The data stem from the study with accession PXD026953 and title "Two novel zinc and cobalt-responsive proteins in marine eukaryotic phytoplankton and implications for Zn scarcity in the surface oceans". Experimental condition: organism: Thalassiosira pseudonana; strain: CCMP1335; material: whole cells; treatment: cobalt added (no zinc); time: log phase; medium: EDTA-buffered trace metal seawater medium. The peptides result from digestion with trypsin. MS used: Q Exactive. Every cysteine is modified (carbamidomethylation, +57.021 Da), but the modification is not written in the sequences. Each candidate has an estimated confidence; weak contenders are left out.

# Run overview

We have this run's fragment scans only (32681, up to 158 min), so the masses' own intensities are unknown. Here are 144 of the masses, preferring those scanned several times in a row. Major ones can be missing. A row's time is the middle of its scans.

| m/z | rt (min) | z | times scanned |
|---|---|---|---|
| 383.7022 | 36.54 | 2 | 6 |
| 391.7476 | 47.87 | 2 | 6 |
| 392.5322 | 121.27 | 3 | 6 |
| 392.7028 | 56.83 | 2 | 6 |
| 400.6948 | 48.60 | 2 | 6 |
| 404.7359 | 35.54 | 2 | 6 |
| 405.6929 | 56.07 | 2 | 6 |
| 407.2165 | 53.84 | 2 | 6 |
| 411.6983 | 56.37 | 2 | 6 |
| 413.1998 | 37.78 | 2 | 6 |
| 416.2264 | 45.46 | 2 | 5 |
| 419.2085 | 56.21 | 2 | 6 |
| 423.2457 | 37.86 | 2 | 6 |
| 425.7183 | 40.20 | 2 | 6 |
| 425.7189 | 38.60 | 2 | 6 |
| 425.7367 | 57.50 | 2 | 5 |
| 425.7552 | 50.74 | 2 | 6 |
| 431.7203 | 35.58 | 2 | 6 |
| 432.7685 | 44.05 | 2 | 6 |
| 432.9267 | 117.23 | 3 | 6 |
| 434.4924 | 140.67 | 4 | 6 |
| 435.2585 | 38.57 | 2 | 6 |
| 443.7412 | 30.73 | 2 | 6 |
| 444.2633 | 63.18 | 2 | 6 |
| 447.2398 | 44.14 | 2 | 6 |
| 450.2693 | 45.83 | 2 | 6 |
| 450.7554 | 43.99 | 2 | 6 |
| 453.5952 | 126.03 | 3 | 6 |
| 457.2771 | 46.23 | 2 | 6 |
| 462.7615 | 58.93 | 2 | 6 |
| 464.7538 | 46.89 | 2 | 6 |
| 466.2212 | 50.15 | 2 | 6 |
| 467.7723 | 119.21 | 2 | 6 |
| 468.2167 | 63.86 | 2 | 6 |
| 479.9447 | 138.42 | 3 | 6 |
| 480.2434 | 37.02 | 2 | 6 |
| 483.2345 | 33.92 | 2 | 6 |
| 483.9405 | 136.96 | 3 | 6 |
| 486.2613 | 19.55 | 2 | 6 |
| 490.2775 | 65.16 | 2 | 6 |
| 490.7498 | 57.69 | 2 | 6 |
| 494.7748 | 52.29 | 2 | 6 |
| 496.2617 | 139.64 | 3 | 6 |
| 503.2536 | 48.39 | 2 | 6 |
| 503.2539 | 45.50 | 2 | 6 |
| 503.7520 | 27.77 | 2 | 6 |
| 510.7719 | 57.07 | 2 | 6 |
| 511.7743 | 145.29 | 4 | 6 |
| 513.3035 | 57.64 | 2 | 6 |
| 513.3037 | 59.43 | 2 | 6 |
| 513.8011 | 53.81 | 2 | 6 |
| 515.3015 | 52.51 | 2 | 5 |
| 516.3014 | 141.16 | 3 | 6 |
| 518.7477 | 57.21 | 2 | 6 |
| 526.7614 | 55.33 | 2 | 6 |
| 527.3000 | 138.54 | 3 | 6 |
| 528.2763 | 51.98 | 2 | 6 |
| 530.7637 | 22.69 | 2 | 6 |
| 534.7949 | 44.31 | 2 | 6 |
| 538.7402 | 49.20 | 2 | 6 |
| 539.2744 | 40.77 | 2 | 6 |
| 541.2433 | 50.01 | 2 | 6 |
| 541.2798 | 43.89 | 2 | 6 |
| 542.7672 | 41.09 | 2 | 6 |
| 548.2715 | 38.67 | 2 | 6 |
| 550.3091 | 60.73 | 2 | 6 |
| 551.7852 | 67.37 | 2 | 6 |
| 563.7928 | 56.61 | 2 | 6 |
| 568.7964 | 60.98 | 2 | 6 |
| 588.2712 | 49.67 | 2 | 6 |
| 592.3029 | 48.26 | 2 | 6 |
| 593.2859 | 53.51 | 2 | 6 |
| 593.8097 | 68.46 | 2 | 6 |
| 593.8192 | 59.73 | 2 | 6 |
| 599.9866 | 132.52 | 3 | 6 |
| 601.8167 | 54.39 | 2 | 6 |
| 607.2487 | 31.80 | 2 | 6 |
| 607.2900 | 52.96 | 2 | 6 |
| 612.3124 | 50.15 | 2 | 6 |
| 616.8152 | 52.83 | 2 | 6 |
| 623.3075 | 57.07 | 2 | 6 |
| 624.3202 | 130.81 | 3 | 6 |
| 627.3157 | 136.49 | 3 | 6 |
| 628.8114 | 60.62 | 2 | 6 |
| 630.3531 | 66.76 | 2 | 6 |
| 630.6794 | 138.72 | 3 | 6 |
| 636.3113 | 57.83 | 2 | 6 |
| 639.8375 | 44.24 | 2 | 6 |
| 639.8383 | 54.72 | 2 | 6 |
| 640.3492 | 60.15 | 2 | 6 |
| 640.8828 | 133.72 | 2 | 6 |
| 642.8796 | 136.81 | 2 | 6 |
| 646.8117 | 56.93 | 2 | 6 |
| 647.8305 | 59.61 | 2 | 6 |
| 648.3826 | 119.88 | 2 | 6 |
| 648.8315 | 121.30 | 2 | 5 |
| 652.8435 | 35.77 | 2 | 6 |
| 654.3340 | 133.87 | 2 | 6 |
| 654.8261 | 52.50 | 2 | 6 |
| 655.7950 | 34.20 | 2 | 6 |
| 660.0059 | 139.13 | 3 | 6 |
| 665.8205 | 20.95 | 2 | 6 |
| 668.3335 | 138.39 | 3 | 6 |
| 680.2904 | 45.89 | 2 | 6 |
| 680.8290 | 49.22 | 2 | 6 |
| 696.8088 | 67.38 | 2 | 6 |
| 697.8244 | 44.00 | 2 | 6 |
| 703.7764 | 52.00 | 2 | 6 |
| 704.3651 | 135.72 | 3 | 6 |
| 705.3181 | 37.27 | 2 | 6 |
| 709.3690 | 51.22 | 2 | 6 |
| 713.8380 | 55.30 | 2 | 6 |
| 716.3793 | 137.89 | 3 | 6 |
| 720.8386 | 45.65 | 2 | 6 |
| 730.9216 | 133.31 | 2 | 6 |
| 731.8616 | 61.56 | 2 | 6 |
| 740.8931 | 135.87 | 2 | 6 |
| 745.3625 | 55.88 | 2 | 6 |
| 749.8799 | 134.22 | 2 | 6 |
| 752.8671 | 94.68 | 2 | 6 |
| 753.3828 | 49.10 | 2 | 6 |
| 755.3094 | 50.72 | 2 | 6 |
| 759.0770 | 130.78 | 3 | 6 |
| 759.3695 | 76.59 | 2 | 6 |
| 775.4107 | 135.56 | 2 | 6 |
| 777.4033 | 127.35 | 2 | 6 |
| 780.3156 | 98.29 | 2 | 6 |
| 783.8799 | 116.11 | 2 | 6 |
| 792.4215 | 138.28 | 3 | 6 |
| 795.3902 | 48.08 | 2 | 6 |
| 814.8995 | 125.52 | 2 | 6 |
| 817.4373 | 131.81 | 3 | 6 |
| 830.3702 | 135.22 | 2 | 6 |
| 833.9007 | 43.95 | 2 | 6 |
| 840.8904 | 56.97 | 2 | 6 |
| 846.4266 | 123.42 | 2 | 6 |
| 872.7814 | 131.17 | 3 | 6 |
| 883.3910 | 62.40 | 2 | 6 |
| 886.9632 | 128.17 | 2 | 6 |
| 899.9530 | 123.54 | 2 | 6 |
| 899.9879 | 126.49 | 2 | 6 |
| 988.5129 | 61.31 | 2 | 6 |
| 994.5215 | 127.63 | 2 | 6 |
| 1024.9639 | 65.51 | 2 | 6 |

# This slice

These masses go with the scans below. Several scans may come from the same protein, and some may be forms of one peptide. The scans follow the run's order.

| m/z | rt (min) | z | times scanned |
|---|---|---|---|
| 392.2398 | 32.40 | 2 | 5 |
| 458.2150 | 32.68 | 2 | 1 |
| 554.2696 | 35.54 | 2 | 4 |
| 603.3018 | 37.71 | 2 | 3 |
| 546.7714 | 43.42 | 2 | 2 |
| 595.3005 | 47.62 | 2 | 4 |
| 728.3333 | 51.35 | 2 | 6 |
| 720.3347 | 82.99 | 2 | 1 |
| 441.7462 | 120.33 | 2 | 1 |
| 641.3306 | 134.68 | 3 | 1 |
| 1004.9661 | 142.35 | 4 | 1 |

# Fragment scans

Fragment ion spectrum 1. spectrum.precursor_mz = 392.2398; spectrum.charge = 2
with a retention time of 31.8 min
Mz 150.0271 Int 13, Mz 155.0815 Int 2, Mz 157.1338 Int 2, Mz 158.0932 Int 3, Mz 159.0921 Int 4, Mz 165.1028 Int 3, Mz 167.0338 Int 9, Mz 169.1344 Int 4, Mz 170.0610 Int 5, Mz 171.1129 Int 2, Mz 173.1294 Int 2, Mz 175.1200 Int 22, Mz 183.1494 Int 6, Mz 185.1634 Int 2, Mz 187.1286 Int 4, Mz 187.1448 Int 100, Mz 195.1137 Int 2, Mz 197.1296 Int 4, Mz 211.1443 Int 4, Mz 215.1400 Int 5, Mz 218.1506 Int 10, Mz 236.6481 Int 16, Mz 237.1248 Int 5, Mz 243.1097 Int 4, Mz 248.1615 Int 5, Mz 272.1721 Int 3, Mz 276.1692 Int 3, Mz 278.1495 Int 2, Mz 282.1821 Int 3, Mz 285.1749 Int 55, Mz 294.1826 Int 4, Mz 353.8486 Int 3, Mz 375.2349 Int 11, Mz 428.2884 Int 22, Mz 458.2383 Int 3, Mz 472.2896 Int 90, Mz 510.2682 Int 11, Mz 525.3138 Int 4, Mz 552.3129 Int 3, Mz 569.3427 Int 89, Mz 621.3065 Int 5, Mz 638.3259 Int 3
Peak annotations:
175.1200 y1 +R
276.1692 y2 +T
375.2349 y3 +V
472.2896 y4 +P
236.6481 y4++
569.3427 y5 +P
285.1749 y5++
215.1400 b2 +LT
158.0932 y1-NH3
552.3129 y5-NH3
197.1296 b2-H2O
294.1826 b3-H2O
187.1448 a2
195.1137 internal PP
Assignment: LTPPVTR, probability 95%

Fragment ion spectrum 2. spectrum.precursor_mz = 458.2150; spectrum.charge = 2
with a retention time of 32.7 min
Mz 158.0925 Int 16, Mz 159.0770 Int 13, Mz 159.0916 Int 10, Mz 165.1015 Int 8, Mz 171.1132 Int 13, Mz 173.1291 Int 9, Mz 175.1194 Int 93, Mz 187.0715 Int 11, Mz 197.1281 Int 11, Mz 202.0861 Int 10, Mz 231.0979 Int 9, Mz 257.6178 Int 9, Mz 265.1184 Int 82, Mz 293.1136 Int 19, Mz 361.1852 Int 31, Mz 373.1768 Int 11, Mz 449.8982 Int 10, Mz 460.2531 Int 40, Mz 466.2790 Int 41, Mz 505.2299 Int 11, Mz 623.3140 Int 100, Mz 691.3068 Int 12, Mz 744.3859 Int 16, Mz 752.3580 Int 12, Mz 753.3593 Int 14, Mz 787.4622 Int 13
Peak annotations:
175.1194 y1 +R
361.1852 y3 +AD
460.2531 y4 +V
623.3140 y5 +Y
752.3580 y6 +E
293.1136 b2 +YE
158.0925 y1-NH3
265.1184 a2
159.0770 internal AD-CO
171.1132 internal VA
187.0715 internal AD
Assignment: YEYVADR, probability 98%

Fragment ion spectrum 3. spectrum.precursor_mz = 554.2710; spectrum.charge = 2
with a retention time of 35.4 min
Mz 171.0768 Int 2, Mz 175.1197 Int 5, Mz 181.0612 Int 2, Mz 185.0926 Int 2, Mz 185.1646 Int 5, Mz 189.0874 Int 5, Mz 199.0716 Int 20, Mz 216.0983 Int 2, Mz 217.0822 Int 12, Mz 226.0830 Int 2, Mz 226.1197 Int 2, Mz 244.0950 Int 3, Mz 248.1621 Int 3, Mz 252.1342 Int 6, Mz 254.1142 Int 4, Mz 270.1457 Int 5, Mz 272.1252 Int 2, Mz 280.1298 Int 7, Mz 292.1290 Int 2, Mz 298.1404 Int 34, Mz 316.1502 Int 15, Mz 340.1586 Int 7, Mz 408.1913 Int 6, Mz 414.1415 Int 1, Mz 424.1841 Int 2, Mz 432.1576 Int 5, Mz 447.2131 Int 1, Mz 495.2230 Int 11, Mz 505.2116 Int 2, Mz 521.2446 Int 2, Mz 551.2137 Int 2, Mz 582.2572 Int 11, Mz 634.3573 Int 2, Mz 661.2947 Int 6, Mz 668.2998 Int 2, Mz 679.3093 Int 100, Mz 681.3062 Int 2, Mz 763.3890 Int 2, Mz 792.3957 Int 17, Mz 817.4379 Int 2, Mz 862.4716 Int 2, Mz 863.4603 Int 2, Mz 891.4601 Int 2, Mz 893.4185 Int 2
Peak annotations:
248.1621 y2 +TK
408.1913 y3 +C
495.2230 y4 +S
582.2572 y5 +S
679.3093 y6 +P
340.1586 y6++
792.3957 y7 +L
891.4601 y8 +V
217.0822 b2 +ES
316.1502 b3 +V
661.2947 y6-H2O
199.0716 b2-H2O
298.1404 b3-H2O
189.0874 a2
185.0926 internal PS
254.1142 internal PSS-H2O
272.1252 internal PSS
432.1576 internal PSSC
Assignment: ESVLPSSCTK, probability 99%

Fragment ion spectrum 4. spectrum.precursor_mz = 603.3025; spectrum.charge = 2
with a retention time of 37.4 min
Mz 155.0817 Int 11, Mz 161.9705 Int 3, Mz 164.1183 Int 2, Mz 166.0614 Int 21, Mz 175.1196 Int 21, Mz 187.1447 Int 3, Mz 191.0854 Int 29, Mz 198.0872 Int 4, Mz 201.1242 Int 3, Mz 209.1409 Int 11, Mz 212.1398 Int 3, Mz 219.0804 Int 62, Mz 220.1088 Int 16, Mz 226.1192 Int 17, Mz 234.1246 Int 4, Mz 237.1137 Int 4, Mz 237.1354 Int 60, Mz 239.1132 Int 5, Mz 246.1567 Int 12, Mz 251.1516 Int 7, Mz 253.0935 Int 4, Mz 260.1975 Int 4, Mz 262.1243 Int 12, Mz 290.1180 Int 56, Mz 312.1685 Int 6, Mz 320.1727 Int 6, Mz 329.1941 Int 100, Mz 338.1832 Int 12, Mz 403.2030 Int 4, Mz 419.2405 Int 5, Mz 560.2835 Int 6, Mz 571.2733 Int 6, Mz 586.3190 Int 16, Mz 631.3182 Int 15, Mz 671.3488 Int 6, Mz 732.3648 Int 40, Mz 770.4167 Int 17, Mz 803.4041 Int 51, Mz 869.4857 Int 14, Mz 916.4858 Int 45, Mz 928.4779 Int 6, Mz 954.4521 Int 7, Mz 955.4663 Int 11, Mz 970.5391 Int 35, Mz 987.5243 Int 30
Peak annotations:
175.1196 y1 +R
246.1567 y2 +A
560.2835 y5 +ANE
631.3182 y6 +A
732.3648 y7 +T
803.4041 y8 +A
916.4858 y9 +L
987.5243 y10 +A
219.0804 b2 +M[+15.9949]A
290.1180 b3 +A
403.2030 b4 +L
155.0817 b2-CH4SO
226.1192 b3-CH4SO
191.0854 a2
262.1243 a3
Assignment: M[+15.9949]AALATAANEAR, probability 99%

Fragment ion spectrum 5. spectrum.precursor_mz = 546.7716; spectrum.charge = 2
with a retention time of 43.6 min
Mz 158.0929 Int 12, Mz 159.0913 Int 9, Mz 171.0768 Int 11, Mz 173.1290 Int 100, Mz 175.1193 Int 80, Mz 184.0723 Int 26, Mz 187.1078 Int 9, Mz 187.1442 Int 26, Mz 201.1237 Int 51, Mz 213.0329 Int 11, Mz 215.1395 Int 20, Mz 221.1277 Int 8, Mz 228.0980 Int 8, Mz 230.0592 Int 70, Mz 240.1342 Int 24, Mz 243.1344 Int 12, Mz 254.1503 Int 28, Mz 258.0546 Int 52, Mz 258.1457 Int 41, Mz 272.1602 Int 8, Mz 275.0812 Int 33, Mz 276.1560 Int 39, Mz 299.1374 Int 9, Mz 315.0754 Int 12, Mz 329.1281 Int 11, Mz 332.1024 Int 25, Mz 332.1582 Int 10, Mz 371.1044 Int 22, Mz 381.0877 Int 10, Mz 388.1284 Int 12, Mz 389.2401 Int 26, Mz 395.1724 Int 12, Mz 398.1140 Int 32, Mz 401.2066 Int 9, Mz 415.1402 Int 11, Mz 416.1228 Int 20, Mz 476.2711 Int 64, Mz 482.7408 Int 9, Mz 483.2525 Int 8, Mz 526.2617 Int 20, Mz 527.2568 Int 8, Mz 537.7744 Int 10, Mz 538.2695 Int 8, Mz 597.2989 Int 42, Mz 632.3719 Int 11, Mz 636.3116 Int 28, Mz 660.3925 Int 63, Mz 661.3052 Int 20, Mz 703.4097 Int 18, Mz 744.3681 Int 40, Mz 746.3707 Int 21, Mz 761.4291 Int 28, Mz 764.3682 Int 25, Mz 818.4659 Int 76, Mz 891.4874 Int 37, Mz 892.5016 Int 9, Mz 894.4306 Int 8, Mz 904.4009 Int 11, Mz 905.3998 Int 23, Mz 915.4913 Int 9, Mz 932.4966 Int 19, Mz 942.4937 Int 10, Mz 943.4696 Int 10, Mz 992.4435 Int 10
Peak annotations:
276.1560 y2 +EK
389.2401 y3 +L
476.2711 y4 +S
660.3925 y6 +IA
818.4659 y8 +GT
932.4966 y9 +N
275.0812 b2 +CN
332.1024 b3 +G
258.1457 y2-H2O
258.0546 b2-NH3
315.0754 b3-NH3
415.1402 b4-H2O
416.1228 b4-NH3
254.1503 internal GTI-H2O
272.1602 internal GTI
Assignment: CNGTIASLEK, probability 99%

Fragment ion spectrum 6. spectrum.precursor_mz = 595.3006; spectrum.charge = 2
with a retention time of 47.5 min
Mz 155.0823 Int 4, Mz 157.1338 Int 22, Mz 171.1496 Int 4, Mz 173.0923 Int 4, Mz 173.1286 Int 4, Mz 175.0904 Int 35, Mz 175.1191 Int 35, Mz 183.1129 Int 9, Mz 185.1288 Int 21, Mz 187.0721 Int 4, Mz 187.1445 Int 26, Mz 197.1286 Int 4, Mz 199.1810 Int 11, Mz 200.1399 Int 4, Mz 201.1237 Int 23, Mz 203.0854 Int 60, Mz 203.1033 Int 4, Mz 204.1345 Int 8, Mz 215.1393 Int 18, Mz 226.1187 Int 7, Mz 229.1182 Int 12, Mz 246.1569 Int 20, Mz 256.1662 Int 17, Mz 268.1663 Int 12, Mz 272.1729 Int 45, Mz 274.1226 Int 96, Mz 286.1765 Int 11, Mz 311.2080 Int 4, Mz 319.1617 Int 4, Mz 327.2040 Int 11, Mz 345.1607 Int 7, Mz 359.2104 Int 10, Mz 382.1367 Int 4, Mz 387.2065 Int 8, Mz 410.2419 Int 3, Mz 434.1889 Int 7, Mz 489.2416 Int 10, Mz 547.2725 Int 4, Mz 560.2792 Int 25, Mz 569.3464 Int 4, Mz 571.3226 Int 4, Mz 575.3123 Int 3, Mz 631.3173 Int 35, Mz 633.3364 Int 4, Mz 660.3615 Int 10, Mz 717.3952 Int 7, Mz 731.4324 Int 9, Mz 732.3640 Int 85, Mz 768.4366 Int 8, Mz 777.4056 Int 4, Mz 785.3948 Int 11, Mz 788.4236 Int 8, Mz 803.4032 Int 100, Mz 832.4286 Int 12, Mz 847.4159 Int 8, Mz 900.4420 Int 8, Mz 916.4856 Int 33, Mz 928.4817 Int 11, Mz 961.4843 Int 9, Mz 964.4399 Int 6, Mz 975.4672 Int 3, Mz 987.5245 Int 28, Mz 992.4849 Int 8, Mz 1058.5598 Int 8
Against scan 4, this peptide measures about 16.00 Da lighter. Shared peaks include that scan's y1, y2, y5, y6, y7, y8, y9 and y10. Shifted by that mass: scan 4's b3 to 274.1226, b4 to 387.2065.
Peak annotations:
175.1191 y1 +R
246.1569 y2 +A
489.2416 y4 +NE
560.2792 y5 +A
631.3173 y6 +A
732.3640 y7 +T
803.4032 y8 +A
916.4856 y9 +L
987.5245 y10 +A
1058.5598 y11 +A
203.0854 b2 +MA
274.1226 b3 +A
387.2065 b4 +L
785.3948 y8-H2O
175.0904 a2
359.2104 a4
155.0823 internal AT-H2O
157.1338 internal AL-CO
173.0923 internal AT
185.1288 internal AL
256.1662 internal AAL
268.1663 internal LAT-H2O
286.1765 internal LAT
327.2040 internal AALA
Assignment: MAALATAANEAR, probability 99%

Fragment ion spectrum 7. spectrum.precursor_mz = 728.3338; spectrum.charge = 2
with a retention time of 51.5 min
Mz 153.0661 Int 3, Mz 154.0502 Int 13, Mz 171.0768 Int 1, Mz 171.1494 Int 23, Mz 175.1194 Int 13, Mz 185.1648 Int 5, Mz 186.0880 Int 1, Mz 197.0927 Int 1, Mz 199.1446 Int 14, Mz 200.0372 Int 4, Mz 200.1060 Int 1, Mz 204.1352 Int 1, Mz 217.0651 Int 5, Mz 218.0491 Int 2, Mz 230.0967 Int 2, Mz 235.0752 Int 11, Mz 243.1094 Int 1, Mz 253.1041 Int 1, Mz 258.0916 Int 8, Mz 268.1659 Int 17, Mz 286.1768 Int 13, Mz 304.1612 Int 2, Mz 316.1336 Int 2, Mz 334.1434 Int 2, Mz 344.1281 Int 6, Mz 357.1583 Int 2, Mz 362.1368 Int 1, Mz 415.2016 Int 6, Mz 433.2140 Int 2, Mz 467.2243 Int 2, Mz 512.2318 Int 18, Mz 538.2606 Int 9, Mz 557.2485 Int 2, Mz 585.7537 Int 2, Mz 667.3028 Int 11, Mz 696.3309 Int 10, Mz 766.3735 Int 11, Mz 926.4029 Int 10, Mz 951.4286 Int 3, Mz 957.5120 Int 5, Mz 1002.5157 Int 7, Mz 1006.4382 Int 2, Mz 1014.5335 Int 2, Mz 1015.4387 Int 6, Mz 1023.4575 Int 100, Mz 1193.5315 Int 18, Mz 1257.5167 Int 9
Peak annotations:
175.1194 y1 +R
304.1612 y2 +E
467.2243 y3 +Y
538.2606 y4 +A
667.3028 y5 +E
766.3735 y6 +V
926.4029 y7 +C
1023.4575 y8 +P
512.2318 y8++
585.7537 y9++ +M[+15.9949]
1257.5167 y10 +S
199.1446 b2 +VV
286.1768 b3 +S
433.2140 b4 +M[+15.9949]
1006.4382 y8-NH3
1193.5315 y10-CH4SO
268.1659 b3-H2O
415.2016 b4-H2O
171.1494 a2
696.3309 precursor-CH4SO++
217.0651 internal SM[+15.9949]-H2O
230.0967 internal PC-CO
235.0752 internal SM[+15.9949]
258.0916 internal PC
316.1336 internal VSM[+15.9949]-H2O
334.1434 internal VSM[+15.9949]
357.1583 internal PCV
Assignment: VVSM[+15.9949]PCVEAYER, probability 99%

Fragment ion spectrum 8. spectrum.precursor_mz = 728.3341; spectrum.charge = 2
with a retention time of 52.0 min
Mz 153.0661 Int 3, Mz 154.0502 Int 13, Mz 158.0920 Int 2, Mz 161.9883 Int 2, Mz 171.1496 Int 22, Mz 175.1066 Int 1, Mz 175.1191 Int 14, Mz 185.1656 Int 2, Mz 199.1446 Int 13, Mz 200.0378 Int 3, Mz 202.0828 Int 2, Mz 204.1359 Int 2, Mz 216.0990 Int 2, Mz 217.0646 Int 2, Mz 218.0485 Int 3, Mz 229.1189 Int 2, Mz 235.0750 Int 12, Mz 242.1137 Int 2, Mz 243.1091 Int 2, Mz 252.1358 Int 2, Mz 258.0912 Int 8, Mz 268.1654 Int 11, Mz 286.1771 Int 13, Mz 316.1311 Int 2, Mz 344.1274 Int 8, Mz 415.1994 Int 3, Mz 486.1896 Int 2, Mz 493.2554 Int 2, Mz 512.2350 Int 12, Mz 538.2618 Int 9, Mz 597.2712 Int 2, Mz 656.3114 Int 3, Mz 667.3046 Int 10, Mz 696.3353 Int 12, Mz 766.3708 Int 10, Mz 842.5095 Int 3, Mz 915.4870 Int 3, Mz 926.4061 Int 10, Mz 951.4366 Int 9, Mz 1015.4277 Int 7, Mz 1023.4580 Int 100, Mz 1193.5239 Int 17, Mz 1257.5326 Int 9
The same precursor as scan 7. The peaks in common include that scan's y1, y4, y5, y6, y7, y8, y8++ and y10.
Peak annotations:
175.1191 y1 +R
538.2618 y4 +AYE
667.3046 y5 +E
766.3708 y6 +V
926.4061 y7 +C
1023.4580 y8 +P
512.2350 y8++
1257.5326 y10 +SM[+15.9949]
199.1446 b2 +VV
286.1771 b3 +S
158.0920 y1-NH3
1193.5239 y10-CH4SO
268.1654 b3-H2O
415.1994 b4-H2O
171.1496 a2
696.3353 precursor-CH4SO++
217.0646 internal SM[+15.9949]-H2O
229.1189 internal VE
235.0750 internal SM[+15.9949]
258.0912 internal PC
Assignment: VVSM[+15.9949]PCVEAYER, probability 99%

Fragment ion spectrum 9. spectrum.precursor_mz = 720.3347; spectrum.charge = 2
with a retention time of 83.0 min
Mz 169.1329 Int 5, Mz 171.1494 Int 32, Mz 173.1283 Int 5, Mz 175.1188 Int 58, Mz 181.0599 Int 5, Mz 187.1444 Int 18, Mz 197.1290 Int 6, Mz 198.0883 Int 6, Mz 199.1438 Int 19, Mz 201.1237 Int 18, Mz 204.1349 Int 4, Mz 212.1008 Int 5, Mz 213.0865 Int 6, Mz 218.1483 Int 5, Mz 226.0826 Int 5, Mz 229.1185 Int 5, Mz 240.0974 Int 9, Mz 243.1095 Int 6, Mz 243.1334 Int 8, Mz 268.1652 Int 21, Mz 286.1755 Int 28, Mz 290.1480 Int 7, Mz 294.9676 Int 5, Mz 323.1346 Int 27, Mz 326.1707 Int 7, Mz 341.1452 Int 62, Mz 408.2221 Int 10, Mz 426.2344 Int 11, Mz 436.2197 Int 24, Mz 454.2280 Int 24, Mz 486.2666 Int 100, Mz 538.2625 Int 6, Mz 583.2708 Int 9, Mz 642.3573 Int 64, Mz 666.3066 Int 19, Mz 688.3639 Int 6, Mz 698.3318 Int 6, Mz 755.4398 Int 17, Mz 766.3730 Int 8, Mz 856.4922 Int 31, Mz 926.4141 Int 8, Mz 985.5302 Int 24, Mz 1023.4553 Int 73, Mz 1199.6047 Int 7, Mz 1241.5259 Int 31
Compared with scan 7, this peptide measures about 16.00 Da lighter. The peaks in common include scan 7's b2, b3, y1, y4, y6 and y8. Shifted by that mass: scan 7's y10 to 1241.5259.
Peak annotations:
175.1188 y1 +R
538.2625 y4 +AYE
766.3730 y6 +VE
1023.4553 y8 +PC
1241.5259 y10 +SM
199.1438 b2 +VV
286.1755 b3 +S
268.1652 b3-H2O
171.1494 a2
Assignment: VVSMPCVEAYER, probability 99%

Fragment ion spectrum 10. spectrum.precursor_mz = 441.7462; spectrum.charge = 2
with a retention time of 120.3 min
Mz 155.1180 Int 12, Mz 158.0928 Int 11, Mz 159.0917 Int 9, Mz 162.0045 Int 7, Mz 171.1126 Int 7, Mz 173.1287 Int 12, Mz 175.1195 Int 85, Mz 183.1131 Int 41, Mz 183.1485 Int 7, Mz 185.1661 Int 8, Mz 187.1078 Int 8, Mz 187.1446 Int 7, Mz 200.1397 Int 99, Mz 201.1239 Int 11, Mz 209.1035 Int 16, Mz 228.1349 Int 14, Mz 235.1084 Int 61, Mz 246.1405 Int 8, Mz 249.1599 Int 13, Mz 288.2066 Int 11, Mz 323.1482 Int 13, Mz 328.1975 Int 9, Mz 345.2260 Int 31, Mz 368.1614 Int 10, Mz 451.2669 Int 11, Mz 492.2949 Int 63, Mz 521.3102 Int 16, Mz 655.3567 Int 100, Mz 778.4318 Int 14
Peak annotations:
175.1195 y1 +R
288.2066 y2 +I
345.2260 y3 +G
492.2949 y4 +F
655.3567 y5 +Y
228.1349 b2 +NL
158.0928 y1-NH3
328.1975 y3-NH3
200.1397 a2
171.1126 internal GI
368.1614 internal YFG
Assignment: NLYFGIR, probability 90%

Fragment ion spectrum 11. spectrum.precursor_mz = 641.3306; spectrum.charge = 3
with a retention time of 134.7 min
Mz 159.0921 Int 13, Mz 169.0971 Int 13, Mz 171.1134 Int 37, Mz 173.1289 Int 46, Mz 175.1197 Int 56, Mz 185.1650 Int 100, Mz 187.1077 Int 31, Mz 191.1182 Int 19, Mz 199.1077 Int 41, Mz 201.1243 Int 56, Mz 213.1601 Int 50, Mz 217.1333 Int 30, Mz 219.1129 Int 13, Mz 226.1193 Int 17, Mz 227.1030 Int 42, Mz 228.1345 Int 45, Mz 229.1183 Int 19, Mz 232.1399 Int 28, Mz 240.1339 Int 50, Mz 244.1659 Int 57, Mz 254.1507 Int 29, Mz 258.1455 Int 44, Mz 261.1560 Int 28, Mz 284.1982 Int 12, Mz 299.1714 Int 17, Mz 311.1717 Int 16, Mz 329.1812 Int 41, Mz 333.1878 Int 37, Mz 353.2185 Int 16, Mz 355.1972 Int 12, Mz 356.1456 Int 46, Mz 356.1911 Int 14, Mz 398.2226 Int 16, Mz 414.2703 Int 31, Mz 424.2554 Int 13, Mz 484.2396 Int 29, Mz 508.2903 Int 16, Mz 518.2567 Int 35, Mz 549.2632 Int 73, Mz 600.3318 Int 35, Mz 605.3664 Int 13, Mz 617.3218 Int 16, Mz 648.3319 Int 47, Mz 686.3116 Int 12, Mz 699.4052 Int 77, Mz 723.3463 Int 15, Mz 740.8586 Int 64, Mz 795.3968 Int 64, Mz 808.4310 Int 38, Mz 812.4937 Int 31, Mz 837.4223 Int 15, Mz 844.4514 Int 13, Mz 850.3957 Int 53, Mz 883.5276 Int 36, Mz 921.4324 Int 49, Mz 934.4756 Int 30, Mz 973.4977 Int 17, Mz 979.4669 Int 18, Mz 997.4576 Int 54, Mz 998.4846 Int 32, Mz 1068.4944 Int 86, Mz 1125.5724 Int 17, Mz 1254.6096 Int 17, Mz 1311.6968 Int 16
Peak annotations:
175.1197 y1 +R
333.1878 y3 +GT
549.2632 y5 +SE
648.3319 y6 +V
795.3968 y7 +F
1125.5724 y9 +KW[+15.9949]
1254.6096 y10 +E
740.8586 y12++ +PE
329.1812 b4
979.4669 y8-H2O
254.1507 b3-H2O
311.1717 b4-H2O
424.2554 b5-H2O
244.1659 a3
240.1339 internal SIG-H2O
258.1455 internal SIG
284.1982 internal IGL
356.1456 internal PEE
484.2396 internal PEEK
686.3116 internal PEEKW[+15.9949]
159.0921 immonium W
Assignment: ASIGLPEEKW[+15.9949]FVSEGTR, probability 75%

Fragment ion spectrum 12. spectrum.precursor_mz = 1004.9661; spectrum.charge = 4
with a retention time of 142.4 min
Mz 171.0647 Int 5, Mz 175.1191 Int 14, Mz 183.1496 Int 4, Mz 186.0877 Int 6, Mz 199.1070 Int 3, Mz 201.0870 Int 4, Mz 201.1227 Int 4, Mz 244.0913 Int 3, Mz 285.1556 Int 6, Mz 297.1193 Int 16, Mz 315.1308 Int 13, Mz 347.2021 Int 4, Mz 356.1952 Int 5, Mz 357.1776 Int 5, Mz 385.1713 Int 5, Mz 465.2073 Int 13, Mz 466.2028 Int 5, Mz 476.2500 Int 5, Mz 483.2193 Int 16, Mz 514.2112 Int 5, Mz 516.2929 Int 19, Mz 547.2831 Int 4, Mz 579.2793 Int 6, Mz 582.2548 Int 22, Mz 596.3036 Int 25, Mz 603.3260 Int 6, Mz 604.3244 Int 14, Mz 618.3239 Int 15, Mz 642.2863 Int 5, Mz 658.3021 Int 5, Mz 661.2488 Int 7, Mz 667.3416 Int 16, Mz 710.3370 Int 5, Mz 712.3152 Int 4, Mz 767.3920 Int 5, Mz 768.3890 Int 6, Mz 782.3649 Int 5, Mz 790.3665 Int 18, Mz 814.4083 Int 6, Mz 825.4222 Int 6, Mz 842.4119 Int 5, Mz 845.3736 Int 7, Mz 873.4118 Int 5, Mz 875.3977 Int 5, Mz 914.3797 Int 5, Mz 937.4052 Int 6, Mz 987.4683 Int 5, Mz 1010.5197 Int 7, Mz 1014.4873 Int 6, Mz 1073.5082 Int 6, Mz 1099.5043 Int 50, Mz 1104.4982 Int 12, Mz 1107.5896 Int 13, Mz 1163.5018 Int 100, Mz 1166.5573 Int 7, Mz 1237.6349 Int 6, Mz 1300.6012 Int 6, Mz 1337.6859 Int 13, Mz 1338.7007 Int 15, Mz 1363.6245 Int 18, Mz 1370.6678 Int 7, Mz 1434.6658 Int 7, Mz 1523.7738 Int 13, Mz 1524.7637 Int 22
Peak annotations:
175.1191 y1 +R
347.2021 y3 +AT
476.2500 y4 +E
547.2831 y5 +A
618.3239 y6 +A
790.3665 y8 +GD
937.4052 y9 +M[+15.9949]
1163.5018 y11 +PE
582.2548 y11++
1363.6245 y13 +SI
1434.6658 y14 +A
1104.4982 y21++
201.0870 b2 +EA
315.1308 b3 +N
483.2193 b5 +PA
596.3036 b6 +L
667.3416 b7 +A
768.3890 b8 +T
1010.5197 b10 +EL
873.4118 y9-CH4SO
1099.5043 y11-CH4SO
297.1193 b3-H2O
465.2073 b5-H2O
579.2793 b6-NH3
186.0877 internal AN
199.1070 internal TP
201.1227 internal VT
244.0913 internal EN
285.1556 internal NAV
356.1952 internal NAVA
357.1776 internal LEN
385.1713 internal PSAE
514.2112 internal PSAEE
661.2488 internal PSAEEM[+15.9949]
Assignment: EANPALATELENAVADVTPSAEEM[+15.9949]LASIPEM[+15.9949]GDAAEATR, probability 90%

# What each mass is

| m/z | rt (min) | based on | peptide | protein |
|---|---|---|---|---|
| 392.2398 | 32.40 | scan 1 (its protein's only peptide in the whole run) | LTPPVTR | Sulfotransferase domain-containing protein (B8BZQ8) (rests on one peptide) |
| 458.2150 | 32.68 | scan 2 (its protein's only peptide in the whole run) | YEYVADR | Transmembrane protein (B8BUP2) (rests on one peptide) |
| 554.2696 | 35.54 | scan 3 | ESVLPSSCTK | TKT2 |
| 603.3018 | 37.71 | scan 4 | M[+15.9949]AALATAANEAR | TKT2 |
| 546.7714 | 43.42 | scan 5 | CNGTIASLEK | TPI2 |
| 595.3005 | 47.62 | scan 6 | MAALATAANEAR | TKT2 |
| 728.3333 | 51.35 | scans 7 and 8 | VVSM[+15.9949]PCVEAYER | TKT2 |
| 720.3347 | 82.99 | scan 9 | VVSMPCVEAYER | TKT2 |
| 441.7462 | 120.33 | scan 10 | NLYFGIR | TKT2 |
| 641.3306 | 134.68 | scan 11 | ASIGLPEEKW[+15.9949]FVSEGTR (uncertain) | TKT2, if the peptide is right |
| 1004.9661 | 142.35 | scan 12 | EANPALATELENAVADVTPSAEEM[+15.9949]LASIPEM[+15.9949]GDAAEATR | TKT2 |

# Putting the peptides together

- Scans 3, 4, 6, 7, 8, 9, 10 and 12: 5 peptides of Transketolase (TKT2, B8BTR4, Thalassiosira pseudonana). These scans cover residues 1-12, 320-358, 408-414, 583-594 and 601-610 of its 663 residues. Scan 11 may belong here too.